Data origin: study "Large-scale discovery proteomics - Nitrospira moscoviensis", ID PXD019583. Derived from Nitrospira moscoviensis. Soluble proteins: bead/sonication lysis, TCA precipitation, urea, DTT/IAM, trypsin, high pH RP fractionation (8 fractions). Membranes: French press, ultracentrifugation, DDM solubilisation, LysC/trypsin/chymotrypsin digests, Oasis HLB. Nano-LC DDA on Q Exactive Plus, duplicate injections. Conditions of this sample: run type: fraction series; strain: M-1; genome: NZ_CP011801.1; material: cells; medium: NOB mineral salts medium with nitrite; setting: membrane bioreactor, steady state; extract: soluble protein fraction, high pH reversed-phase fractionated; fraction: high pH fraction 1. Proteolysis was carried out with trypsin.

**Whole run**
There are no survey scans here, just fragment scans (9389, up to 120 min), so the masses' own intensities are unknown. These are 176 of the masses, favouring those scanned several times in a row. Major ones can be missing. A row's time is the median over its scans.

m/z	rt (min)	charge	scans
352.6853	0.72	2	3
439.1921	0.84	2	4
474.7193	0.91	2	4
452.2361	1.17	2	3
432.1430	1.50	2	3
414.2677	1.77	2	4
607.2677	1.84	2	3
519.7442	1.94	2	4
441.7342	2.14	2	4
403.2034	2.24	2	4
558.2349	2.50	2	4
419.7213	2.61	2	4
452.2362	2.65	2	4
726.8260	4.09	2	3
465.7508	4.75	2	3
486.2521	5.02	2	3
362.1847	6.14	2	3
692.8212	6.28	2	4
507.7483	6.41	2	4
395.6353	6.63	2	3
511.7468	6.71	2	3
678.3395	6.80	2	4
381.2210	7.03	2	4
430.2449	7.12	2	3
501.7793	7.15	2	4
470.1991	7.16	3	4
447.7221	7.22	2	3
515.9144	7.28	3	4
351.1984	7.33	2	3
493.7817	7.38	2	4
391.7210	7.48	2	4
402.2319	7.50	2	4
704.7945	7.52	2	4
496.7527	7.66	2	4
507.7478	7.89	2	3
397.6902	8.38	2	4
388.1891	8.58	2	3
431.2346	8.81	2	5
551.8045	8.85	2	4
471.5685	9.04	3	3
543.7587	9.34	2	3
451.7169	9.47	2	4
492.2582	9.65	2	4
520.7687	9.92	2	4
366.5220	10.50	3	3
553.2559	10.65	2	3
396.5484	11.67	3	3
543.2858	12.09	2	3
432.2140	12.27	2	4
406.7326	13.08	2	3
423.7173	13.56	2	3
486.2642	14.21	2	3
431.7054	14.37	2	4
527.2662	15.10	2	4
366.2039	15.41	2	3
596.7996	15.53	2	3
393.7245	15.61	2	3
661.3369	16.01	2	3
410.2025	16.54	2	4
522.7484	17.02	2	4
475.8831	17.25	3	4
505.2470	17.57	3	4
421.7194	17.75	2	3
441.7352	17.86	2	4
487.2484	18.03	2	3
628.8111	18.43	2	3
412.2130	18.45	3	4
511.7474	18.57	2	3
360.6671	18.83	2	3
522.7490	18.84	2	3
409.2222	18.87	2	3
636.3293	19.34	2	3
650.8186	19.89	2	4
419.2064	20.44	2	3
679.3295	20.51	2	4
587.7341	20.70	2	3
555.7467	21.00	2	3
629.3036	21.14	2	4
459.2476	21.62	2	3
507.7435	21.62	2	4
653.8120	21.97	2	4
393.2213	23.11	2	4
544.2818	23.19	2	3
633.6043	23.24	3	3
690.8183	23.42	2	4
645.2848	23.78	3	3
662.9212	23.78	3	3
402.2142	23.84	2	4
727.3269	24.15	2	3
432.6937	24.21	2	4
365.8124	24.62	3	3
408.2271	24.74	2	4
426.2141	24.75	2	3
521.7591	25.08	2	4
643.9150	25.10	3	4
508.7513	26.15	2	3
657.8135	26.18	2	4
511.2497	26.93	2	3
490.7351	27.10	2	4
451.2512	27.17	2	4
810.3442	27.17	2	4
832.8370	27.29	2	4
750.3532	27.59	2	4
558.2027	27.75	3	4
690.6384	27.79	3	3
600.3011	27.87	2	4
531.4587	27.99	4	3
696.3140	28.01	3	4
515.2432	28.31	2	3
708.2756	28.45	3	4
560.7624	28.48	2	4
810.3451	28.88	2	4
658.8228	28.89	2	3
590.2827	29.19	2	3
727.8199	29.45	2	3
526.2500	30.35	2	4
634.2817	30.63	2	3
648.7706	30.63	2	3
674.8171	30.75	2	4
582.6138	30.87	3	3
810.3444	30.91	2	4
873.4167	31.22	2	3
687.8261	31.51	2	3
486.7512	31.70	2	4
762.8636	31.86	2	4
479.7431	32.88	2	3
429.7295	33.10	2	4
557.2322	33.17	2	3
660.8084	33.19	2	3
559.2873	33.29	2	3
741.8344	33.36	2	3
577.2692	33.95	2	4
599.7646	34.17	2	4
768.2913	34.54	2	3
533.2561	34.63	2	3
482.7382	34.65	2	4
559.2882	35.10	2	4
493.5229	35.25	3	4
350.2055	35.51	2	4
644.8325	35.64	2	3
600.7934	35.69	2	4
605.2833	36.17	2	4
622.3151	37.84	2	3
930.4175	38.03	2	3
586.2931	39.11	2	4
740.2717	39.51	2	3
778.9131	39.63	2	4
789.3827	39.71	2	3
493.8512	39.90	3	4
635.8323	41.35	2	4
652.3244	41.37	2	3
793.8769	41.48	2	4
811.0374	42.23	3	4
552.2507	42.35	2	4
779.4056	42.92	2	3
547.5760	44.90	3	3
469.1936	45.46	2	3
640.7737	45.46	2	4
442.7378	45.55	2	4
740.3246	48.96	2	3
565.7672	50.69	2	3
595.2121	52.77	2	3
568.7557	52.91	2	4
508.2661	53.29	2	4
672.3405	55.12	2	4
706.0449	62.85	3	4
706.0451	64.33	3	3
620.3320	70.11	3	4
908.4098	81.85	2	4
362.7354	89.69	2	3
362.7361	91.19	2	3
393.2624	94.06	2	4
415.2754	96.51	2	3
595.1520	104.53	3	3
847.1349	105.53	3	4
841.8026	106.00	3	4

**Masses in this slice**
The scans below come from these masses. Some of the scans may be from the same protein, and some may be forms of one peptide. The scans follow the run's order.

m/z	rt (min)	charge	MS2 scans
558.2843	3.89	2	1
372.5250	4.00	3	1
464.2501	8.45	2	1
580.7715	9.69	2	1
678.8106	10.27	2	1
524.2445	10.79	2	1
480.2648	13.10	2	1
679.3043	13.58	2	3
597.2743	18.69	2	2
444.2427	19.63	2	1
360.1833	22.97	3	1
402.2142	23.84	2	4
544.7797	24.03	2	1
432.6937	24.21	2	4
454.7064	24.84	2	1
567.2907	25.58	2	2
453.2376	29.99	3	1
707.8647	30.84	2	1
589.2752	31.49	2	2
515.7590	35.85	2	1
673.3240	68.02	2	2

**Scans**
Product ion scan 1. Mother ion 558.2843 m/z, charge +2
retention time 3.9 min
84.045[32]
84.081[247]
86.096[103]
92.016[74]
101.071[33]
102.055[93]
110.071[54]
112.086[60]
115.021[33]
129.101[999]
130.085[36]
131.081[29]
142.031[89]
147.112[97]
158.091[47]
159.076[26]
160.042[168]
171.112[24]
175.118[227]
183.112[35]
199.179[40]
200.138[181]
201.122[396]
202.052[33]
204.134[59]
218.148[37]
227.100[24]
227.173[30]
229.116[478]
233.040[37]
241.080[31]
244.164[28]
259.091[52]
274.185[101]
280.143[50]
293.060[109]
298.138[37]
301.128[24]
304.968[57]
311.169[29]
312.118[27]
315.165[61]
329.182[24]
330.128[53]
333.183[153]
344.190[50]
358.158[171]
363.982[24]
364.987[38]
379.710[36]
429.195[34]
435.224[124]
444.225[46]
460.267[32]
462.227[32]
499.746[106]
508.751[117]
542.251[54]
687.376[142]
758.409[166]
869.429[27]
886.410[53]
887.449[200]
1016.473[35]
Annotated peaks:
* 175.118 = y1+ +R
* 333.183 = y3+ +AS
* 462.227 = y4+ +E
* 280.143 = y5++ +P
* 687.376 = y6+ +K
* 344.190 = y6++
* 758.409 = y7+ +A
* 379.710 = y7++
* 887.449 = y8+ +E
* 444.225 = y8++
* 508.751 = y9++ +E
* 229.116 = b2+ +VE
* 358.158 = b3+ +E
* 429.195 = b4+ +A
* 158.091 = y1-NH3+
* 542.251 = y5-NH3+
* 435.224 = y8-H2O++
* 499.746 = y9-H2O++
* 201.122 = a2+
* 131.081 = int(AS-CO)
* 159.076 = int(AS)
* 200.138 = int(AK)
* 227.100 = int(PE)
* 241.080 = int(EE-H2O)
* 259.091 = int(EE)
* 298.138 = int(PEA)
* 311.169 = int(EAK-H2O)
* 312.118 = int(EEA-H2O)
* 329.182 = int(EAK)
* 330.128 = int(EEA)
* 84.045 = immonium E-H2O
* 84.081 = immonium K-NH3
* 102.055 = immonium E
* 112.086 = immonium R-NH3
Peptide: VEEAKPEASR (99%)
From: RND efflux system, membrane fusion protein (NITMOv2_0024, A0A0K2G6A9)

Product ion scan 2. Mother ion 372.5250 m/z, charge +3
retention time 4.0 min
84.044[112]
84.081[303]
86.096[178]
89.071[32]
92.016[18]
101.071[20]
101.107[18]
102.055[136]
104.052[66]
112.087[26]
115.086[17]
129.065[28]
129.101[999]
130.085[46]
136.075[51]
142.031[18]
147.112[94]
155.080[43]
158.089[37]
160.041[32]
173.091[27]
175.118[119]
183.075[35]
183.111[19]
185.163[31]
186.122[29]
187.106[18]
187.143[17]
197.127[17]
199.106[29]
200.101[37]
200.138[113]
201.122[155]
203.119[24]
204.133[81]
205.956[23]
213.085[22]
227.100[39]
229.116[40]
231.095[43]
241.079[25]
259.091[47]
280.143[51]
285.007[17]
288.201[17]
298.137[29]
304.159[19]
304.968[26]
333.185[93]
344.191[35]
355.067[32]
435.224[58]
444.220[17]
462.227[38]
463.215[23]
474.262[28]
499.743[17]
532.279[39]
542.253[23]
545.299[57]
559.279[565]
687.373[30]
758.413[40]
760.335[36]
The same neutral mass as scan 1, at another charge and at about the same time. The peaks in common include that scan's b2+, y1+, y3+, y4+, y5++, y6+, y6++ and y7+.
Annotated peaks:
* 175.118 = y1+ +R
* 333.185 = y3+ +AS
* 462.227 = y4+ +E
* 559.279 = y5+ +P
* 280.143 = y5++
* 687.373 = y6+ +K
* 344.191 = y6++
* 758.413 = y7+ +A
* 229.116 = b2+ +VE
* 158.089 = y1-NH3+
* 444.220 = y4-H2O+
* 542.253 = y5-NH3+
* 435.224 = y8-H2O++
* 499.743 = y9-H2O++
* 201.122 = a2+
* 298.137 = int(PEA)
* 84.044 = immonium E-H2O
* 84.081 = immonium K-NH3
* 101.107 = immonium K
* 102.055 = immonium E
* 112.087 = immonium R-NH3
Peptide: VEEAKPEASR (99%)
From: RND efflux system, membrane fusion protein (NITMOv2_0024, A0A0K2G6A9)

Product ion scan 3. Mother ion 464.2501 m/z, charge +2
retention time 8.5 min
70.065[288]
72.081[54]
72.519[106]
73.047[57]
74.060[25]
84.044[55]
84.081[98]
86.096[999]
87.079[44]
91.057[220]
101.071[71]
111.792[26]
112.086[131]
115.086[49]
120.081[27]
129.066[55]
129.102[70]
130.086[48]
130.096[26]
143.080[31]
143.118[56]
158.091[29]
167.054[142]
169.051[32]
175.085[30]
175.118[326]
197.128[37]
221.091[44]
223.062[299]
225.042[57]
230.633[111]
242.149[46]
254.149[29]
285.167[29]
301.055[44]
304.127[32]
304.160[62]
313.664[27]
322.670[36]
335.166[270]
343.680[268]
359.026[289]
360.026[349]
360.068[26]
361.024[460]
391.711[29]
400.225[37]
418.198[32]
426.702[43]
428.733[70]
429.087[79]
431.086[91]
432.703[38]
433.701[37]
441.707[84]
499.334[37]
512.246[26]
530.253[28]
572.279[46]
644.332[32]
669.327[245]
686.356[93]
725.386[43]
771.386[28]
Annotated peaks:
* 175.118 = y1+ +R
* 304.160 = y2+ +E
* 686.356 = y5+ +PER
* 343.680 = y5++
* 400.225 = y6++ +L
* 428.733 = y7++ +G
* 129.066 = b2+ +AG
* 242.149 = b3+ +L
* 158.091 = y1-NH3+
* 572.279 = y4-NH3+
* 669.327 = y5-NH3+
* 335.166 = y5-NH3++
* 391.711 = y6-NH3++
* 101.071 = a2+
* 512.246 = int(PERE)
* 70.065 = immonium P
* 84.044 = immonium E-H2O
* 86.096 = immonium L/I
* 112.086 = immonium R-NH3
Peptide: AGLPERER (98%)
From: Uncharacterized protein (NITMOv2_4221, A0A0K2GI29)

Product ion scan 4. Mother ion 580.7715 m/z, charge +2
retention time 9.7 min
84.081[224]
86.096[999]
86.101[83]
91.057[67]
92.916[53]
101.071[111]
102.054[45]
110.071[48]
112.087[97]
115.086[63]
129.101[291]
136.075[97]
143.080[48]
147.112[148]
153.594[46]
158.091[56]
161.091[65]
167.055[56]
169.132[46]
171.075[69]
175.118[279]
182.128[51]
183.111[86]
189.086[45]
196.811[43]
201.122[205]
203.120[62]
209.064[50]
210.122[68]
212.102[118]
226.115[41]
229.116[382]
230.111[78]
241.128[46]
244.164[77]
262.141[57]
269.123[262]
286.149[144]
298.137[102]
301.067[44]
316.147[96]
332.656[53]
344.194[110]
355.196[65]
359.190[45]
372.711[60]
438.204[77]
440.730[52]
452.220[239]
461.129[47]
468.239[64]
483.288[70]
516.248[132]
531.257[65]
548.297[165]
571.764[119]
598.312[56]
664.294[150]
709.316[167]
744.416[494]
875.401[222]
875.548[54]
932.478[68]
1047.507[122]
Annotated peaks:
* 175.118 = y1+ +R
* 452.220 = y3+ +YN
* 664.294 = y5+ +PD
* 332.656 = y5++
* 875.401 = y7+ +PN
* 438.204 = y7++
* 516.248 = y8++ +R
* 286.149 = b2+ +ER
* 709.316 = b6+
* 158.091 = y1-NH3+
* 269.123 = b2-NH3+
* 102.054 = a1+
* 571.764 = prec-H2O++
* 112.087 = immonium R-NH3
* 136.075 = immonium Y
Peptide: ERPNPDYNR (95%)
From: Pup deamidase/depupylase (dop, A0A0K2GGI6)

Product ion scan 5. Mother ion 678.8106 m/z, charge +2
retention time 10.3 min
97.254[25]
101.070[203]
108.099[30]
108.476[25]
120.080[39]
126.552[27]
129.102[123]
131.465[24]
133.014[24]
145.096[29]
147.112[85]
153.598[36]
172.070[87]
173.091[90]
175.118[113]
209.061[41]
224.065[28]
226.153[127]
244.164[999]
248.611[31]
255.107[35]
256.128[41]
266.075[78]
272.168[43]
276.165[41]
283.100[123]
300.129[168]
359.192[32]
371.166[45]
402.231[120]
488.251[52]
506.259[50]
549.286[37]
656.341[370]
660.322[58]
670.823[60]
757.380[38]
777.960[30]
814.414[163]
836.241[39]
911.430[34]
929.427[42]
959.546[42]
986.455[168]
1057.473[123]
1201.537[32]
Annotated peaks:
* 175.118 = y1+ +R
* 488.251 = y5+
* 656.341 = y7+ +PA
* 757.380 = y8+ +T
* 814.414 = y9+ +G
* 929.427 = y10+ +D
* 986.455 = y11+ +G
* 172.070 = b2+ +NG
* 300.129 = b3+ +Q
* 371.166 = b4+ +A
* 911.430 = y10-H2O+
* 283.100 = b3-NH3+
* 256.128 = int(GTP)
* 101.070 = immonium Q
Peptide: NGQAGDGTPAGAANR (99%)
From: RND efflux system, membrane fusion protein (NITMOv2_0024, A0A0K2G6A9)

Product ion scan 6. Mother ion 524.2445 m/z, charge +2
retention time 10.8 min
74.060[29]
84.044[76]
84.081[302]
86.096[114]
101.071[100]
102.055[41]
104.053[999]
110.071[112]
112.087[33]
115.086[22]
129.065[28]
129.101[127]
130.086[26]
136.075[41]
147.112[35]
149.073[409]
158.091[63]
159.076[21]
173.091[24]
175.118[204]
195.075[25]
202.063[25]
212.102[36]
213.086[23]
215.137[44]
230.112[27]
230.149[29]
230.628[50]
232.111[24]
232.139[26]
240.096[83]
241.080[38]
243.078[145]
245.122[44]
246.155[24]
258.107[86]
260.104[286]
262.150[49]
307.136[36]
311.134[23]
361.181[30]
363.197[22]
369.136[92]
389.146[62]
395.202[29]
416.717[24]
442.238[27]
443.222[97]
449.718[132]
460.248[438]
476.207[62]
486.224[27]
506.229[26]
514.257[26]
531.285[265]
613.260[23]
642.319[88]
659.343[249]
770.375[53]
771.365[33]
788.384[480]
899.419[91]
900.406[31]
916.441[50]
Annotated peaks:
* 175.118 = y1+ +R
* 262.150 = y2+ +S
* 363.197 = y3+ +T
* 460.248 = y4+ +P
* 230.628 = y4++
* 531.285 = y5+ +A
* 659.343 = y6+ +Q
* 788.384 = y7+ +E
* 916.441 = y8+ +Q
* 260.104 = b2+ +MQ
* 389.146 = b3+ +E
* 158.091 = y1-NH3+
* 245.122 = y2-NH3+
* 442.238 = y4-H2O+
* 443.222 = y4-NH3+
* 514.257 = y5-NH3+
* 642.319 = y6-NH3+
* 770.375 = y7-H2O+
* 771.365 = y7-NH3+
* 899.419 = y8-NH3+
* 449.718 = y8-H2O++
* 243.078 = b2-NH3+
* 232.111 = a2+
* 230.112 = int(QE-CO)
* 240.096 = int(QE-H2O)
* 258.107 = int(QE)
* 74.060 = immonium T
* 84.044 = immonium E-H2O
* 101.071 = immonium Q
* 102.055 = immonium E
* 104.053 = immonium M
* 112.087 = immonium R-NH3
Peptide: MQEQAPTSR (99%)
From: Pup deamidase/depupylase (dop, A0A0K2GGI6)

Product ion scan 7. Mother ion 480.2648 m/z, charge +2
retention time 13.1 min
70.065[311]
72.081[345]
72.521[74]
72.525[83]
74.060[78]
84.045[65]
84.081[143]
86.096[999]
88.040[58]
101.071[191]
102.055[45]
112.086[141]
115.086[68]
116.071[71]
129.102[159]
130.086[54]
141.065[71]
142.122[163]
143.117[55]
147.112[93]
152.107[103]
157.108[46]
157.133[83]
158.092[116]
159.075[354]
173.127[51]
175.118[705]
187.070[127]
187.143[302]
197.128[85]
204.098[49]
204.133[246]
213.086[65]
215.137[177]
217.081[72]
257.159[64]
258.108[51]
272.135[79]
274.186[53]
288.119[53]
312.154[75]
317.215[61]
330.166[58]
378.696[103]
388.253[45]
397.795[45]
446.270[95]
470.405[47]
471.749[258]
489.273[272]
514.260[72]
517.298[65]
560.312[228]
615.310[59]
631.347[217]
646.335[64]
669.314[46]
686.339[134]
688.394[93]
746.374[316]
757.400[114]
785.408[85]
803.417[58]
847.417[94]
Annotated peaks:
* 175.118 = y1+ +R
* 274.186 = y2+ +V
* 446.270 = y4+ +TA
* 688.394 = y6+ +LE
* 803.417 = y7+ +D
* 272.135 = b2+ +RD
* 514.260 = b4+ +LE
* 615.310 = b5+ +T
* 686.339 = b6+ +A
* 785.408 = b7+ +V
* 157.108 = y1-H2O+
* 158.092 = y1-NH3+
* 257.159 = y2-NH3+
* 669.314 = b6-NH3+
* 471.749 = prec-NH3++
* 72.081 = immonium V
* 74.060 = immonium T
* 84.045 = immonium E-H2O
* 86.096 = immonium L/I
* 88.040 = immonium D
* 102.055 = immonium E
* 112.086 = immonium R-NH3
Peptide: RDLETAVR (99%)
From: Nitrogen regulatory protein PII (glnB, A0A0K2G9Q0)

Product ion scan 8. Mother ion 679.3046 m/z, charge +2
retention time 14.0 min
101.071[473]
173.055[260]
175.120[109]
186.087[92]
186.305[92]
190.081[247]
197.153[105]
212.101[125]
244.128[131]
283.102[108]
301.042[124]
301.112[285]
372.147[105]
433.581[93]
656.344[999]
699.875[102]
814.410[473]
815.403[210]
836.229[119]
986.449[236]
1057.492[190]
Relative to scan 5, this peptide measures about 0.99 Da heavier. Recurring here: that scan's y1+, y7+, y9+ and y11+. Moved by the same mass: that scan's b2+ to 173.055, b3+ to 301.112, b4+ to 372.147.
Annotated peaks:
* 175.120 = y1+ +R
* 656.344 = y7+
* 814.410 = y9+ +GT
* 986.449 = y11+ +GD
* 1057.492 = y12+ +A
* 173.055 = b2+ +N(+0.98)G
* 301.112 = b3+ +Q
* 372.147 = b4+ +A
* 283.102 = b3-H2O+
* 186.087 = int(GQ)
* 101.071 = immonium Q
Peptide: N(+0.98)GQAGDGTPAGAANR (85%); else anything else (15%)
From: RND efflux system, membrane fusion protein (NITMOv2_0024, A0A0K2G6A9)

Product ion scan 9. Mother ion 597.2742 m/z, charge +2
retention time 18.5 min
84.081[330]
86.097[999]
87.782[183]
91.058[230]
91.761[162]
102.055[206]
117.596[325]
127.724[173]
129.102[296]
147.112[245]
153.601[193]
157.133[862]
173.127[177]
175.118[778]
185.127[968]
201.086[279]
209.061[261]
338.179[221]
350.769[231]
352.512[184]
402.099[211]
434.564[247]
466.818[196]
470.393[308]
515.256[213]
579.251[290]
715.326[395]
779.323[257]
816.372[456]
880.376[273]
Annotated peaks:
* 175.118 = y1+ +R
* 579.251 = y5+
* 779.323 = y7+ +AE
* 880.376 = y8+ +T
* 185.127 = b2+ +LA
* 515.256 = y5-CH4SO+
* 157.133 = a2+
* 201.086 = int(AE)
* 86.097 = immonium L/I
* 102.055 = immonium E
Peptide: LAETAEAM(+15.99)ADR (99%)
From: Uncharacterized protein (NITMOv2_2530, A0A0K2GDC5)

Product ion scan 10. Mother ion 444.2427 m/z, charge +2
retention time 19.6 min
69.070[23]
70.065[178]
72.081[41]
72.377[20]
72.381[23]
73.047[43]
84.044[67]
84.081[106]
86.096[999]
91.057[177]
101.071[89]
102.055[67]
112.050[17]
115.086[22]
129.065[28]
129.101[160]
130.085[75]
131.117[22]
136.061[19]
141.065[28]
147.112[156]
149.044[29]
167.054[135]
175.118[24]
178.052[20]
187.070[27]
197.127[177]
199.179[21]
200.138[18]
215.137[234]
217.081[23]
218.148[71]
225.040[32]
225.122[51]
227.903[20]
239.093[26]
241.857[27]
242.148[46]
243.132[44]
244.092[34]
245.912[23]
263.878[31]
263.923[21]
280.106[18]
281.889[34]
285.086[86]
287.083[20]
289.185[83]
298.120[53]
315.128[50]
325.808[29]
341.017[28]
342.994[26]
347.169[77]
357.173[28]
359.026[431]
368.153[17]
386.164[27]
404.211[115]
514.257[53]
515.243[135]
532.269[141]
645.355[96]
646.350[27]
Annotated peaks:
* 147.112 = y1+ +K
* 218.148 = y2+ +A
* 289.185 = y3+ +A
* 404.211 = y4+ +D
* 532.269 = y5+ +Q
* 645.355 = y6+ +I
* 243.132 = b2+ +EL
* 129.101 = y1-H2O+
* 130.085 = y1-NH3+
* 200.138 = y2-H2O+
* 514.257 = y5-H2O+
* 515.243 = y5-NH3+
* 225.122 = b2-H2O+
* 102.055 = a1+
* 215.137 = a2+
* 187.070 = int(DA)
* 242.148 = int(IQ)
* 244.092 = int(QD)
* 315.128 = int(QDA)
* 357.173 = int(IQD)
* 386.164 = int(QDAA)
* 84.044 = immonium E-H2O
* 84.081 = immonium K-NH3
* 86.096 = immonium L/I
* 101.071 = immonium Q
Peptide: ELIQDAAK (99%)
From: Lipoprotein (NITMOv2_1444, A0A0K2GA76)

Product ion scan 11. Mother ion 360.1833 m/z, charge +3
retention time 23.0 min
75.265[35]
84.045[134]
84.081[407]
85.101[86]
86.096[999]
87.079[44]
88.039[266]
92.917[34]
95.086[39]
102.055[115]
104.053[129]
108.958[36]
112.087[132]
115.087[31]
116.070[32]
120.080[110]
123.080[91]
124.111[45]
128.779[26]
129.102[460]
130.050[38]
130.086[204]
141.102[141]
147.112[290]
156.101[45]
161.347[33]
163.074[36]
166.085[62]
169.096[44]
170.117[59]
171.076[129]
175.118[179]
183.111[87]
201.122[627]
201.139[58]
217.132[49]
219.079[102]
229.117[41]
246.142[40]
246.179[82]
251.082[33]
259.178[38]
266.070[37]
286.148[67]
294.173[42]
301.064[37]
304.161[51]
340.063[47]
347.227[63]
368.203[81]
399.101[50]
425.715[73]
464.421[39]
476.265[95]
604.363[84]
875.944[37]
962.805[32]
Annotated peaks:
* 147.112 = y1+ +K
* 246.179 = y2+ +V
* 347.227 = y3+ +T
* 476.265 = y4+ +E
* 604.363 = y5+ +K
* 368.203 = y6++ +M
* 425.715 = y7++ +D
* 229.117 = b2+ +DL
* 129.102 = y1-H2O+
* 130.086 = y1-NH3+
* 294.173 = y5-NH3++
* 88.039 = a1+
* 201.122 = a2+
* 84.045 = immonium E-H2O
* 84.081 = immonium K-NH3
* 86.096 = immonium L/I
* 102.055 = immonium E
* 104.053 = immonium M
Peptide: DLDMKETVK (99%)
From: Pup deamidase/depupylase (dop, A0A0K2GGI6)

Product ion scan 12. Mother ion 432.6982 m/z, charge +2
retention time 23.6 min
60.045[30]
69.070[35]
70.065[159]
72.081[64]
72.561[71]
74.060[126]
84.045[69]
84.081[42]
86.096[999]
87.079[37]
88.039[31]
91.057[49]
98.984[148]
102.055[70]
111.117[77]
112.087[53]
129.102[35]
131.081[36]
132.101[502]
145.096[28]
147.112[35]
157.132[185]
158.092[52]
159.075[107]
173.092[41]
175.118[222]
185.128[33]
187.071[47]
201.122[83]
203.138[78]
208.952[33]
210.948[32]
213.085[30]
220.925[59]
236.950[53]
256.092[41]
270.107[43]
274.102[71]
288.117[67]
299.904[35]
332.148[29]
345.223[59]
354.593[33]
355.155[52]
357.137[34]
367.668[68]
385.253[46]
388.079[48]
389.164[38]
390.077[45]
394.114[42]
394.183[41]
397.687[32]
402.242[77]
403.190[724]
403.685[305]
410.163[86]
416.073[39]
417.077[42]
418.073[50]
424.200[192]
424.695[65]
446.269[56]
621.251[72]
Annotated peaks:
* 132.101 = y1+ +L
* 203.138 = y2+ +A
* 159.075 = b2+ +TG
* 288.117 = b3+ +E
* 389.164 = b4+ +T
* 185.128 = y2-H2O+
* 270.107 = b3-H2O+
* 74.060 = a1+
* 131.081 = a2+
* 256.092 = int(TGD-H2O)
* 274.102 = int(TGD)
* 84.045 = immonium E-H2O
* 86.096 = immonium L/I
* 88.039 = immonium D
* 102.055 = immonium E
Peptide: TGETGDTAL (98%)
From: Nitrogen regulatory protein PII (glnB, A0A0K2G9Q0)

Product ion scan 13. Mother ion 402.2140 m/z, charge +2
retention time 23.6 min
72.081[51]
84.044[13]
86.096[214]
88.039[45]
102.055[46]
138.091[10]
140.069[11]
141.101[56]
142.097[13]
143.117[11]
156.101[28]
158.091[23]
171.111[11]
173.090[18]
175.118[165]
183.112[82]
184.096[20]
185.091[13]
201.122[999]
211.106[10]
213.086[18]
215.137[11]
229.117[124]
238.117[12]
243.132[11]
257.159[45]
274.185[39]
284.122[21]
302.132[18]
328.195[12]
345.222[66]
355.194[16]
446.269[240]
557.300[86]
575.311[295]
Compared with scan 7, the neutral mass is about 156.10 Da lighter. Recurring here: that scan's y1+, y2+ and y4+.
Annotated peaks:
* 175.118 = y1+ +R
* 274.185 = y2+ +V
* 345.222 = y3+ +A
* 446.269 = y4+ +T
* 575.311 = y5+ +E
* 229.117 = b2+ +DL
* 158.091 = y1-NH3+
* 257.159 = y2-NH3+
* 328.195 = y3-NH3+
* 557.300 = y5-H2O+
* 211.106 = b2-H2O+
* 88.039 = a1+
* 201.122 = a2+
* 143.117 = int(AV-CO)
* 171.111 = int(AV)
* 173.090 = int(TA)
* 215.137 = int(LE-CO)
* 243.132 = int(LE)
* 284.122 = int(ETA-H2O)
* 302.132 = int(ETA)
* 72.081 = immonium V
* 84.044 = immonium E-H2O
* 86.096 = immonium L/I
* 102.055 = immonium E
Peptide: DLETAVR (99%)
From: Nitrogen regulatory protein PII (glnB, A0A0K2G9Q0)

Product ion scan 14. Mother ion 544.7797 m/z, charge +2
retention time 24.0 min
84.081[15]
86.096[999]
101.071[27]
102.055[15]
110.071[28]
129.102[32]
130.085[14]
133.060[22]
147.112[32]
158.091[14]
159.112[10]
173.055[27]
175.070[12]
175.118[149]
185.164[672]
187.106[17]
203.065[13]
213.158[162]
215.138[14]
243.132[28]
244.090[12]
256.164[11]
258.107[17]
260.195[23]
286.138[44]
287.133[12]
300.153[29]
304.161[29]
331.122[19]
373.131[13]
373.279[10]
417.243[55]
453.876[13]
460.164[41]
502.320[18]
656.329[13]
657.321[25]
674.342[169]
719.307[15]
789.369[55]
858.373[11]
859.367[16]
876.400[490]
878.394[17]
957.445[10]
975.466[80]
Annotated peaks:
* 175.118 = y1+ +R
* 304.161 = y2+ +E
* 417.243 = y3+ +I
* 674.342 = y5+ +QE
* 789.369 = y6+ +D
* 876.400 = y7+ +S
* 975.466 = y8+ +V
* 213.158 = b2+ +IV
* 158.091 = y1-NH3+
* 287.133 = y2-NH3+
* 656.329 = y5-H2O+
* 657.321 = y5-NH3+
* 859.367 = y7-NH3+
* 185.164 = a2+
* 159.112 = int(VS-CO)
* 175.070 = int(SD-CO)
* 187.106 = int(VS)
* 203.065 = int(SD)
* 215.138 = int(EI-CO)
* 243.132 = int(EI)
* 244.090 = int(DQ)
* 258.107 = int(QE)
* 331.122 = int(SDQ)
* 373.131 = int(DQE)
* 460.164 = int(SDQE)
* 86.096 = immonium L/I
* 101.071 = immonium Q
* 102.055 = immonium E
Peptide: IVSDQEIER (99%)
From: Pup deamidase/depupylase (dop, A0A0K2GGI6)

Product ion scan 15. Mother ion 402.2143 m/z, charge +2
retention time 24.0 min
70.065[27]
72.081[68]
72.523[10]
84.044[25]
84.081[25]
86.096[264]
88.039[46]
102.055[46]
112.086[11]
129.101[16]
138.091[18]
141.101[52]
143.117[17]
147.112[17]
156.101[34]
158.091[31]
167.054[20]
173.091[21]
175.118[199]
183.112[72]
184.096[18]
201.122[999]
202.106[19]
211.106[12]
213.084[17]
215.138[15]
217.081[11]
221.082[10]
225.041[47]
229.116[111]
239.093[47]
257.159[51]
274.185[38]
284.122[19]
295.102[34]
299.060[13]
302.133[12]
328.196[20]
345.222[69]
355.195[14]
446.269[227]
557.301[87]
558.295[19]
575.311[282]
The same precursor as scan 13 and at about the same time. Shared peaks include that scan's b2+, y1+, y2+, y3+, y4+ and y5+.
Annotated peaks:
* 175.118 = y1+ +R
* 274.185 = y2+ +V
* 345.222 = y3+ +A
* 446.269 = y4+ +T
* 575.311 = y5+ +E
* 229.116 = b2+ +DL
* 158.091 = y1-NH3+
* 257.159 = y2-NH3+
* 328.196 = y3-NH3+
* 557.301 = y5-H2O+
* 211.106 = b2-H2O+
* 88.039 = a1+
* 201.122 = a2+
* 173.091 = int(TA)
* 284.122 = int(ETA-H2O)
* 302.133 = int(ETA)
* 72.081 = immonium V
* 84.044 = immonium E-H2O
* 86.096 = immonium L/I
* 102.055 = immonium E
* 112.086 = immonium R-NH3
Peptide: DLETAVR (95%)
From: Nitrogen regulatory protein PII (glnB, A0A0K2G9Q0)

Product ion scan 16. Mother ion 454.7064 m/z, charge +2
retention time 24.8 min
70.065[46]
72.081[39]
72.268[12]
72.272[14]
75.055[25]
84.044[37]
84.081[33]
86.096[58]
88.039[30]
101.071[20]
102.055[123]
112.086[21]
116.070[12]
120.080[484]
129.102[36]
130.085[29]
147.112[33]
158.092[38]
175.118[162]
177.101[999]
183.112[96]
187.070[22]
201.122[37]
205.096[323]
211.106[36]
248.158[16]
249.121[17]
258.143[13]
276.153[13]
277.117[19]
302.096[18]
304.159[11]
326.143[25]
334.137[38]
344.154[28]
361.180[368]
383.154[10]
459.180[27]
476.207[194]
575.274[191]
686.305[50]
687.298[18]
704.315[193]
Annotated peaks:
* 175.118 = y1+ +R
* 304.159 = y2+ +E
* 361.180 = y3+ +G
* 476.207 = y4+ +D
* 575.274 = y5+ +V
* 704.315 = y6+ +E
* 205.096 = b2+ +GF
* 334.137 = b3+ +E
* 158.092 = y1-NH3+
* 344.154 = y3-NH3+
* 459.180 = y4-NH3+
* 686.305 = y6-H2O+
* 177.101 = a2+
* 187.070 = int(GE)
* 249.121 = int(FE-CO)
* 277.117 = int(FE)
* 302.096 = int(DGE)
* 72.081 = immonium V
* 84.044 = immonium E-H2O
* 88.039 = immonium D
* 102.055 = immonium E
* 112.086 = immonium R-NH3
* 120.080 = immonium F
Peptide: GFEVDGER (99%)
From: Pup deamidase/depupylase (dop, A0A0K2GGI6)

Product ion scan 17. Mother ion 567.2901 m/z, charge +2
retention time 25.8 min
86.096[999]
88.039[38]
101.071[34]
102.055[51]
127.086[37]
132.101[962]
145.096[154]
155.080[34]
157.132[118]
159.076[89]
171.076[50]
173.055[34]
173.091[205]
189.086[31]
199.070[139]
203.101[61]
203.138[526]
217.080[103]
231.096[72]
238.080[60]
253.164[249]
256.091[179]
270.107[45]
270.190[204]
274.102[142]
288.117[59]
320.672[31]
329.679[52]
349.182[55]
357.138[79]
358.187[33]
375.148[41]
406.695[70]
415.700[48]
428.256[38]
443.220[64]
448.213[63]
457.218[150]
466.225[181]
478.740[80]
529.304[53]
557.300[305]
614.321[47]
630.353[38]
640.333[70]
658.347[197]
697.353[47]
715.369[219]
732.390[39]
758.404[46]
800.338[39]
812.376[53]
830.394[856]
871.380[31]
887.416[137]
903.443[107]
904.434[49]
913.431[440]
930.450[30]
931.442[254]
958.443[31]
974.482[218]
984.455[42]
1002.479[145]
Relative to scan 12, the neutral mass is about 269.18 Da heavier. Shared peaks include that scan's y1+ and y2+. Shifted by that mass: that scan's b2+ to 428.256 (b4+ here), b3+ to 557.300 (b5+ here), b4+ to 658.347 (b6+ here).
Annotated peaks:
* 132.101 = y1+ +L
* 203.138 = y2+ +A
* 270.190 = b2+ +IR
* 428.256 = b4+ +TG
* 557.300 = b5+ +E
* 658.347 = b6+ +T
* 329.679 = b6++
* 715.369 = b7+ +G
* 358.187 = b7++
* 830.394 = b8+ +D
* 415.700 = b8++
* 931.442 = b9+ +T
* 466.225 = b9++
* 1002.479 = b10+ +A
* 253.164 = b2-NH3+
* 640.333 = b6-H2O+
* 320.672 = b6-H2O++
* 697.353 = b7-H2O+
* 349.182 = b7-H2O++
* 406.695 = b8-H2O++
* 913.431 = b9-H2O+
* 457.218 = b9-H2O++
* 529.304 = a5+
* 630.353 = a6+
* 903.443 = a9+
* 974.482 = a10+
* 145.096 = int(TA-CO)
* 155.080 = int(TA-H2O)
* 159.076 = int(TG)
* 173.055 = int(GD)
* 173.091 = int(TA)
* 189.086 = int(DT-CO)
* 199.070 = int(DT-H2O)
* 203.101 = int(ET-CO)
* 217.080 = int(DT)
* 231.096 = int(ET)
* 256.091 = int(TGD-H2O)
* 270.107 = int(TGE-H2O)
* 274.102 = int(TGD)
* 288.117 = int(TGE)
* 375.148 = int(TGDT)
* 86.096 = immonium L/I
* 88.039 = immonium D
* 102.055 = immonium E
Peptide: IRTGETGDTAL (99%)
From: Nitrogen regulatory protein PII (glnB, A0A0K2G9Q0)

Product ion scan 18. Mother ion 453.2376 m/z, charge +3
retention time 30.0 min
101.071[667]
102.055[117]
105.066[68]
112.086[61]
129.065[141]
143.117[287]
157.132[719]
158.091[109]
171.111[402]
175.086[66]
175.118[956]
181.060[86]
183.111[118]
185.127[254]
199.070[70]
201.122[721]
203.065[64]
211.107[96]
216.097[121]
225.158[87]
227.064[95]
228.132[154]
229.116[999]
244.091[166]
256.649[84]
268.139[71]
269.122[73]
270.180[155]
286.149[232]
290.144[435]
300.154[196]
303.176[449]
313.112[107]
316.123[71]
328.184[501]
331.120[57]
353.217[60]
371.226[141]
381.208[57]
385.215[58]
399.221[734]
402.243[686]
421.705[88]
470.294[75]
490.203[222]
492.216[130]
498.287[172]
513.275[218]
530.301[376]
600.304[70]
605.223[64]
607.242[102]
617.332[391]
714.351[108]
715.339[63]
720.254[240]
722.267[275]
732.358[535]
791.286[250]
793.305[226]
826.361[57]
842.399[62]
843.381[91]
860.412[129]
Annotated peaks:
* 175.118 = y1+ +R
* 303.176 = y2+ +Q
* 402.243 = y3+ +V
* 530.301 = y4+ +Q
* 617.332 = y5+ +S
* 732.358 = y6+ +D
* 860.412 = y7+ +Q
* 229.116 = b2+ +VE
* 328.184 = b3+ +V
* 399.221 = b4+ +A
* 498.287 = b5+ +V
* 158.091 = y1-NH3+
* 286.149 = y2-NH3+
* 385.215 = y3-NH3+
* 513.275 = y4-NH3+
* 600.304 = y5-NH3+
* 714.351 = y6-H2O+
* 842.399 = y7-H2O+
* 421.705 = y7-H2O++
* 211.107 = b2-H2O+
* 381.208 = b4-H2O+
* 201.122 = a2+
* 371.226 = a4+
* 470.294 = a5+
* 143.117 = int(VA-CO)
* 171.111 = int(VA)
* 203.065 = int(DS)
* 216.097 = int(SQ)
* 228.132 = int(VQ)
* 244.091 = int(QD)
* 270.180 = int(VAV)
* 300.154 = int(EVA)
* 313.112 = int(QDS-H2O)
* 331.120 = int(QDS)
* 101.071 = immonium Q
* 102.055 = immonium E
* 112.086 = immonium R-NH3
Peptide: VEVAVQDSQVQR (99%)
From: Nitrogen regulatory protein PII (glnB, A0A0K2G9Q0)

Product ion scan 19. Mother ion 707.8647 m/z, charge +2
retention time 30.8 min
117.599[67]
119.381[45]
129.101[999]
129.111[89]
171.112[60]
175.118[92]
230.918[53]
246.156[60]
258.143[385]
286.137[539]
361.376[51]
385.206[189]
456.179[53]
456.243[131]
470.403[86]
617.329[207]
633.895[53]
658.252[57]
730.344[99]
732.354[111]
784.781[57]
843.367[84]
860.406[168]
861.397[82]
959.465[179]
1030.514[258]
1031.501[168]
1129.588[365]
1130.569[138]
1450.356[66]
Annotated peaks:
* 175.118 = y1+ +R
* 617.329 = y5+
* 732.354 = y6+ +D
* 860.406 = y7+ +Q
* 959.465 = y8+ +V
* 1030.514 = y9+ +A
* 1129.588 = y10+ +V
* 286.137 = b2+ +(+57.02)-VE
* 385.206 = b3+ +V
* 456.243 = b4+ +A
* 129.101 = a1+
* 258.143 = a2+
* 171.112 = int(VA)
* 129.111 = immonium R
Peptide: (+57.02)-VEVAVQDSQVQR (50%); else VE(+57.02)VAVQDSQVQR (20%); else anything else (30%)
From: Nitrogen regulatory protein PII (glnB, A0A0K2G9Q0), if the peptide is right

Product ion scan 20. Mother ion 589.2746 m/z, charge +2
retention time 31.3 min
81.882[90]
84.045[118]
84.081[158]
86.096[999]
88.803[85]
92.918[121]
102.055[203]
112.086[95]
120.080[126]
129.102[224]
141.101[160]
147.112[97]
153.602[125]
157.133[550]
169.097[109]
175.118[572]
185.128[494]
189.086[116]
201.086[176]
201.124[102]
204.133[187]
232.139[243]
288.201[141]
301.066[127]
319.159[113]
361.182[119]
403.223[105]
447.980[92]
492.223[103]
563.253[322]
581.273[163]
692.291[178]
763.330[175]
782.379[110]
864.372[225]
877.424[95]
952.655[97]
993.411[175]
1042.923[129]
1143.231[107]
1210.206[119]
Relative to scan 9, this peptide measures about 16.00 Da lighter. The peaks in common include scan 9's b2+ and y1+. Moved by the same mass: scan 9's y5+ to 563.253, y7+ to 763.330, y8+ to 864.372.
Annotated peaks:
* 175.118 = y1+ +R
* 361.182 = y3+ +AD
* 492.223 = y4+ +M
* 563.253 = y5+ +A
* 692.291 = y6+ +E
* 763.330 = y7+ +A
* 864.372 = y8+ +T
* 993.411 = y9+ +E
* 185.128 = b2+ +LA
* 157.133 = a2+
* 201.086 = int(AE)
* 86.096 = immonium L/I
* 102.055 = immonium E
* 112.086 = immonium R-NH3
Peptide: LAETAEAMADR (99%)
From: Uncharacterized protein (NITMOv2_2530, A0A0K2GDC5)

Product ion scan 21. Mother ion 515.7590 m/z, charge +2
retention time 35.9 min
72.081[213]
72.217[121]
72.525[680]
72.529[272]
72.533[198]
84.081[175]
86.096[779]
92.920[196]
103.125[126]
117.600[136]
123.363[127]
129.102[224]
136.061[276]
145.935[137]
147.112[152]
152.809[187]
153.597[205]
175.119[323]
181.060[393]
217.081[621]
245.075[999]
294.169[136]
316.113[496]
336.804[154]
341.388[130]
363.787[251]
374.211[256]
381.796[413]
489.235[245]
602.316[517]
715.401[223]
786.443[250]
Annotated peaks:
* 175.119 = y1+ +R
* 374.211 = y3+ +QA
* 489.235 = y4+ +D
* 602.316 = y5+ +L
* 715.401 = y6+ +L
* 786.443 = y7+ +A
* 245.075 = b2+ +DE
* 316.113 = b3+ +A
* 217.081 = a2+
* 86.096 = immonium L/I
Peptide: DEALLDQAR (99%)
From: Putative UDP-4-amino-4-deoxy-L-arabinose--oxoglutarate aminotransferase (NITMOv2_1810, A0A0K2GBA3)

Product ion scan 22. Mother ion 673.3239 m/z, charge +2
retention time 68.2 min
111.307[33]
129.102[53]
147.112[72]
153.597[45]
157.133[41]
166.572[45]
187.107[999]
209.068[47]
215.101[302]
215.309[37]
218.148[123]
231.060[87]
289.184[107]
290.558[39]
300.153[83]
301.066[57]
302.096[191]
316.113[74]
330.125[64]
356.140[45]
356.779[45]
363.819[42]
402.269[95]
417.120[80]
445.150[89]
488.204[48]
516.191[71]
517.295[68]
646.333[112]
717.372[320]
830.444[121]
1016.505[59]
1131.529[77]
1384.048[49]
Annotated peaks:
* 147.112 = y1+ +K
* 218.148 = y2+ +A
* 289.184 = y3+ +A
* 402.269 = y4+ +L
* 517.295 = y5+ +D
* 646.333 = y6+ +E
* 717.372 = y7+ +A
* 215.101 = b2+ +DV
* 330.125 = b3+ +D
* 445.150 = b4+ +D
* 516.191 = b5+ +A
* 129.102 = y1-H2O+
* 187.107 = a2+
* 231.060 = int(DD)
* 300.153 = int(DAI)
* 302.096 = int(DDA)
* 316.113 = int(AED)
Peptide: DVDDAIAEDLAAK (99%)
From: RND efflux system, membrane fusion protein (NITMOv2_0024, A0A0K2G6A9)

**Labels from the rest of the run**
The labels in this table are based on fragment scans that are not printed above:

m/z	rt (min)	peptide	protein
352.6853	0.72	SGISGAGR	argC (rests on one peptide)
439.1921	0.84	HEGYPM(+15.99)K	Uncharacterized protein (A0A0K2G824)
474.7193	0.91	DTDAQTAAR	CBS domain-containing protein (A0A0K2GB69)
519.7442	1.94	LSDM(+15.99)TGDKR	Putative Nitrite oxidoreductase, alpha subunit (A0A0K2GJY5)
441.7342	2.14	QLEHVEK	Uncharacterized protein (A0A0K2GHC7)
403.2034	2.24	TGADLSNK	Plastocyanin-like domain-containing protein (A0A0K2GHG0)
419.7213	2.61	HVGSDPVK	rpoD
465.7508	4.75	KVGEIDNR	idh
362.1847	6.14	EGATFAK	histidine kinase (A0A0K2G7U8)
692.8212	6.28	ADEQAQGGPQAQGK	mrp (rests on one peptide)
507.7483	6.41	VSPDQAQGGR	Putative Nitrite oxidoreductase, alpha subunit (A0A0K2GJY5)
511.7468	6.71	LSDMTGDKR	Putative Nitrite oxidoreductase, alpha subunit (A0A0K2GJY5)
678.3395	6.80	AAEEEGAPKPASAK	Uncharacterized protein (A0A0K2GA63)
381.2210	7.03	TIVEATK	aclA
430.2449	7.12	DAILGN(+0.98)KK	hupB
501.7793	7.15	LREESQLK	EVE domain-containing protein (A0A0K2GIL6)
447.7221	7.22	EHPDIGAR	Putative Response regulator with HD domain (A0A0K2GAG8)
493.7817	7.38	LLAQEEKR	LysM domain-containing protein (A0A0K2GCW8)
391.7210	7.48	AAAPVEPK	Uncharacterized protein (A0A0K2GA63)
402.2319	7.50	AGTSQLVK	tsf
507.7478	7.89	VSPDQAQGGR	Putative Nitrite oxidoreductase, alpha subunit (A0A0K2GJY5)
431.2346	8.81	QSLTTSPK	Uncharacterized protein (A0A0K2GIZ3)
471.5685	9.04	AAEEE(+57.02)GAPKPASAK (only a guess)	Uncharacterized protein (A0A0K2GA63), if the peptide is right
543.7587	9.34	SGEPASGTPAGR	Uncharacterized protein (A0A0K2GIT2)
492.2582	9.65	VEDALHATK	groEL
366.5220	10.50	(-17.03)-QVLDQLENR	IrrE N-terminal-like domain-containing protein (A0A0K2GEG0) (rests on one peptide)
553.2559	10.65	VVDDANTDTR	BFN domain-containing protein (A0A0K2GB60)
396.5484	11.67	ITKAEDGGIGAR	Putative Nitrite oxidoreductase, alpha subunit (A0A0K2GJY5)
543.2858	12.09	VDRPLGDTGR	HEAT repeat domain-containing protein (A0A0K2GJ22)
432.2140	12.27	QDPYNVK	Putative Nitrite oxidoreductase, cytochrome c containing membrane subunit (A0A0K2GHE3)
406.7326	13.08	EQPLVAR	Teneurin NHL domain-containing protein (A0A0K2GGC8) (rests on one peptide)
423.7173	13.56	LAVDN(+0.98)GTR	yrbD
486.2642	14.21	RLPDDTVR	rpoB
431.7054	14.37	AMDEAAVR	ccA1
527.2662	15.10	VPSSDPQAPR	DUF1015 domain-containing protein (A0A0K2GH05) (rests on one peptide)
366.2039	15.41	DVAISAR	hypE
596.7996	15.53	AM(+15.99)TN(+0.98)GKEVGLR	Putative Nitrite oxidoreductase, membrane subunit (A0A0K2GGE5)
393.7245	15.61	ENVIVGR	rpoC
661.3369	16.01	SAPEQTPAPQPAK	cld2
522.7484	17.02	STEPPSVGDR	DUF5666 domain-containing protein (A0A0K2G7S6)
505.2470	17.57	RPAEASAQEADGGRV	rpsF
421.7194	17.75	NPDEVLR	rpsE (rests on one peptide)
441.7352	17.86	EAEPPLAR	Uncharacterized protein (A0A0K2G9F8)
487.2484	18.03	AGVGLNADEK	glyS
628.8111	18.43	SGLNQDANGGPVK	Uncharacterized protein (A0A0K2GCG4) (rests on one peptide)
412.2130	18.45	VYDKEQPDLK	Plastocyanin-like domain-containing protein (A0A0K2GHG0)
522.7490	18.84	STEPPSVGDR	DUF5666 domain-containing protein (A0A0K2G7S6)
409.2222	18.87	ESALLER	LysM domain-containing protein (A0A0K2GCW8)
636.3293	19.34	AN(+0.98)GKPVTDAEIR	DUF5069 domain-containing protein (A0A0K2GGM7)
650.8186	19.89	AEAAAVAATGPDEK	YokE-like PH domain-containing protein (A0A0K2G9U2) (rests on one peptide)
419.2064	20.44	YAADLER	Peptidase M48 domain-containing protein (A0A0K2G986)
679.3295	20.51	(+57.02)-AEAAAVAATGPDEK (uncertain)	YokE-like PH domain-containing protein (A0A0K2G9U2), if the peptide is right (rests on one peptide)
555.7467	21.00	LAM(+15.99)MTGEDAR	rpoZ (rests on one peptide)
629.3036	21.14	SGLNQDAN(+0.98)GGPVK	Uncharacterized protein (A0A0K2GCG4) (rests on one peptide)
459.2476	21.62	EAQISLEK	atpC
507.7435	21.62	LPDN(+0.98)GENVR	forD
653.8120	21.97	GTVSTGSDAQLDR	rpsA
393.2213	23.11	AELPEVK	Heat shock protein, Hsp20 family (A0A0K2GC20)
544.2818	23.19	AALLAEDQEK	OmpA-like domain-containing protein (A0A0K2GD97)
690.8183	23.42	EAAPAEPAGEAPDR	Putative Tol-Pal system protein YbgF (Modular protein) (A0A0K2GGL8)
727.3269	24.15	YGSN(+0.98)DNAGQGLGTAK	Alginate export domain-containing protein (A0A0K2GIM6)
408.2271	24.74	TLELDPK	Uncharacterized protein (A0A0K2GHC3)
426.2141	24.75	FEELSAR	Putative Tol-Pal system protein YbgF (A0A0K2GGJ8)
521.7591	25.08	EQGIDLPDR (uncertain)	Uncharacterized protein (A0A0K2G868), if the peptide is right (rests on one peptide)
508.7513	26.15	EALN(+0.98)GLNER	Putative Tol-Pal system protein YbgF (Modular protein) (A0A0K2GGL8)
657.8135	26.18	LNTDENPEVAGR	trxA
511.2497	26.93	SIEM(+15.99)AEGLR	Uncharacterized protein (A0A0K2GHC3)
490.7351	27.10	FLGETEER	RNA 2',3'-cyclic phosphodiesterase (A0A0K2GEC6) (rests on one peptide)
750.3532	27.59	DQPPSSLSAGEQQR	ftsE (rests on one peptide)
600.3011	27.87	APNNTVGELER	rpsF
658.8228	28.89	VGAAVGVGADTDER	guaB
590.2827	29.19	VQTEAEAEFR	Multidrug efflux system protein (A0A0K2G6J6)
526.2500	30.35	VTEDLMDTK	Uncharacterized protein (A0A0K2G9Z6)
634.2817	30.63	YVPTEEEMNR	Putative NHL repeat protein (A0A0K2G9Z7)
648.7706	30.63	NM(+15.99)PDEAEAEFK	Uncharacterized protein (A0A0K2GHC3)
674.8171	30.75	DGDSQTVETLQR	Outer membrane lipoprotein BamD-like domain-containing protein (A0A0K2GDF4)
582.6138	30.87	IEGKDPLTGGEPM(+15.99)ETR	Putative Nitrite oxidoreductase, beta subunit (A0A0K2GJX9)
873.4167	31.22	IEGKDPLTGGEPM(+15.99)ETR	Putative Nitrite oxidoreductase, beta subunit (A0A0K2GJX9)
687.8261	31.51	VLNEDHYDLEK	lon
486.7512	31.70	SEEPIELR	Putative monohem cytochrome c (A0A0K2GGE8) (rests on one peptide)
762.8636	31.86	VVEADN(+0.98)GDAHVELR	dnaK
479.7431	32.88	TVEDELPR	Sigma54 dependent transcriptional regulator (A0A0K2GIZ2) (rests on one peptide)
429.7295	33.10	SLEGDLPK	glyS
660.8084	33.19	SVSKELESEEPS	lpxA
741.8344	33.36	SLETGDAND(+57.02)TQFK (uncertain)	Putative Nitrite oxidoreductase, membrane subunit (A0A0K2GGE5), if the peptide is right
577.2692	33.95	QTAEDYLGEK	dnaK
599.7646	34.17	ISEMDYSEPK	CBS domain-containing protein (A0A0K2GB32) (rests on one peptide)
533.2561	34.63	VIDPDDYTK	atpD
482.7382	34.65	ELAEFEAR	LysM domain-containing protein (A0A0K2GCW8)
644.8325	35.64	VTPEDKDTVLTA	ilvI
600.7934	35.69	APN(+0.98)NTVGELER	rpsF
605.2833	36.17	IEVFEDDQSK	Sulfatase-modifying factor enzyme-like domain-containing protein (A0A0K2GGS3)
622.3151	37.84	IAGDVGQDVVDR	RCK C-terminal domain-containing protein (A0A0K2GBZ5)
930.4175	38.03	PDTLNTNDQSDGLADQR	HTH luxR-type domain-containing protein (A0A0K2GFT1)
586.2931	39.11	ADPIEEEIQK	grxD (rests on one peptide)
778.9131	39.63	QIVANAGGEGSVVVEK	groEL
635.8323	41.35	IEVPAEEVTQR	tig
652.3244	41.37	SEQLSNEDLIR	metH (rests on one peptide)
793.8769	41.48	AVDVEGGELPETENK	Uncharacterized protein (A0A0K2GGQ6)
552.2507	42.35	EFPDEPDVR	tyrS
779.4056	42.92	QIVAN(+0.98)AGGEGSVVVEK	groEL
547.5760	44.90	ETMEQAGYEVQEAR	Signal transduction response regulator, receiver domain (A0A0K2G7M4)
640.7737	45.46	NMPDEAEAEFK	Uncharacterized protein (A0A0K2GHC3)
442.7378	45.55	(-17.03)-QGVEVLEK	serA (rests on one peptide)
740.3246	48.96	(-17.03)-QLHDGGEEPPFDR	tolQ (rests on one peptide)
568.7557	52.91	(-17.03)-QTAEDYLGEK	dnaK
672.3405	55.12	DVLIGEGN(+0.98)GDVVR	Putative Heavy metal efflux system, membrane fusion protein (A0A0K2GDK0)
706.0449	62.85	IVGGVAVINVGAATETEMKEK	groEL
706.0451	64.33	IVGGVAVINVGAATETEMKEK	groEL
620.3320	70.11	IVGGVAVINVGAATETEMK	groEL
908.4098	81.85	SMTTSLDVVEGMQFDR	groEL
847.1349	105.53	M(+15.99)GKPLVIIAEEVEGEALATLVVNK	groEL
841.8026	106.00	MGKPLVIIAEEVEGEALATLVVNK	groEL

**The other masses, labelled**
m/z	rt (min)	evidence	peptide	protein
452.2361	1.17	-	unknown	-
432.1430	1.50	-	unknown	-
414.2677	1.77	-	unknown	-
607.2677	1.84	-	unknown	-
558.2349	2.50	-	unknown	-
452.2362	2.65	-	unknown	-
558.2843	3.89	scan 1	VEEAKPEASR	RND efflux system, membrane fusion protein (A0A0K2G6A9)
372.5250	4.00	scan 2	VEEAKPEASR	RND efflux system, membrane fusion protein (A0A0K2G6A9)
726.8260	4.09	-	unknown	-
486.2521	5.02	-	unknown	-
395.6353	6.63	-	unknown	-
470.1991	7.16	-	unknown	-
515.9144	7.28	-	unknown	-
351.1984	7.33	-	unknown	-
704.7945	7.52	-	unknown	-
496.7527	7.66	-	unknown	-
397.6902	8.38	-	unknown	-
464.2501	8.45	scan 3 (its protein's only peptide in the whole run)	AGLPERER	Uncharacterized protein (A0A0K2GI29) (rests on one peptide)
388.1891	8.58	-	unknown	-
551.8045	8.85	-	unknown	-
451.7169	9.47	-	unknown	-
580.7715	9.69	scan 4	ERPNPDYNR	dop
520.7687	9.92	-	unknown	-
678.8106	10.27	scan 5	NGQAGDGTPAGAANR	RND efflux system, membrane fusion protein (A0A0K2G6A9)
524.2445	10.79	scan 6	MQEQAPTSR	dop
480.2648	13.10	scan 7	RDLETAVR	glnB
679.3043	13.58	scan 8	N(+0.98)GQAGDGTPAGAANR	RND efflux system, membrane fusion protein (A0A0K2G6A9)
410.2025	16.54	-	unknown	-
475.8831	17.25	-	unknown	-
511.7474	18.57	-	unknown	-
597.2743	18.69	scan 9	LAETAEAM(+15.99)ADR	Uncharacterized protein (A0A0K2GDC5)
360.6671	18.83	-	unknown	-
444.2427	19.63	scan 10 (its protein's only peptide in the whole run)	ELIQDAAK	Lipoprotein (A0A0K2GA76) (rests on one peptide)
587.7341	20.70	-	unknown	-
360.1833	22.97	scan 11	DLDMKETVK	dop
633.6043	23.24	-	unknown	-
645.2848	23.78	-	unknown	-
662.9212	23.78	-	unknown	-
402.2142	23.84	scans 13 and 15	DLETAVR	glnB
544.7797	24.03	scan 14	IVSDQEIER	dop
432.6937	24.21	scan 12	TGETGDTAL	glnB
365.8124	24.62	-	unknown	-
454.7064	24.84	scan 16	GFEVDGER	dop
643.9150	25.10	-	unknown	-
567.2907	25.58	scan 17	IRTGETGDTAL	glnB
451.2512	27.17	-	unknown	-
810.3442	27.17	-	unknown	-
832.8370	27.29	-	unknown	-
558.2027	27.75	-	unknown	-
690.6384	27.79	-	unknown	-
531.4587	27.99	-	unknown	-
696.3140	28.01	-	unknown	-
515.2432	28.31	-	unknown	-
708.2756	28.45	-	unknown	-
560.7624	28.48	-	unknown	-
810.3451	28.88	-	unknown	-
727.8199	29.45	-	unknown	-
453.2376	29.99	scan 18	VEVAVQDSQVQR	glnB
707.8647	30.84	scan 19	(+57.02)-VEVAVQDSQVQR (only a guess)	glnB, if the peptide is right
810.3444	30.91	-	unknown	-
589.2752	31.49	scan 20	LAETAEAMADR	Uncharacterized protein (A0A0K2GDC5)
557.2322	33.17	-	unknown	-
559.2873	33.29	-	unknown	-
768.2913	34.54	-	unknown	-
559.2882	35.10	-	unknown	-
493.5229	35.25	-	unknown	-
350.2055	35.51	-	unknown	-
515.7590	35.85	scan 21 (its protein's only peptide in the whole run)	DEALLDQAR	Putative UDP-4-amino-4-deoxy-L-arabinose--oxoglutarate aminotransferase (A0A0K2GBA3) (rests on one peptide)
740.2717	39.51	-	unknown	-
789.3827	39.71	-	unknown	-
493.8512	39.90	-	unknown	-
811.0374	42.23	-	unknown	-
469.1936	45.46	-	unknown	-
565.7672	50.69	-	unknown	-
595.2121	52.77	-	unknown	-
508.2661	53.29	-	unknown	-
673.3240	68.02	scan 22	DVDDAIAEDLAAK	RND efflux system, membrane fusion protein (A0A0K2G6A9)
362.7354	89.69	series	likely a PEG-type polymer or detergent, in a series 44.026 Da apart in neutral mass	-
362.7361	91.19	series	likely a PEG-type polymer or detergent, in a series 44.026 Da apart in neutral mass	-
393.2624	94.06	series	likely a PEG-type polymer or detergent, in a series 44.026 Da apart in neutral mass	-
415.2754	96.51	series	likely a PEG-type polymer or detergent, in a series 44.026 Da apart in neutral mass	-
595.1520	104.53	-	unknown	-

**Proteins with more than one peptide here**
- Scans 1, 2, 5, 8 and 22: 3 peptides of RND efflux system, membrane fusion protein (NITMOv2_0024, A0A0K2G6A9). These scans cover residues 147-159 and 388-412 of its 415 residues.
- Scans 4, 6, 11, 14 and 16: 5 peptides of Pup deamidase/depupylase (dop, A0A0K2GGI6). These scans cover residues 2-10, 66-82, 295-303 and 415-423 of its 500 residues.
- Scans 7, 12, 13, 15, 17 and 18: 5 peptides of Nitrogen regulatory protein PII (glnB, A0A0K2G9Q0). These scans cover residues 61-72 and 94-112 of its 112 residues. Scan 19 may belong here too.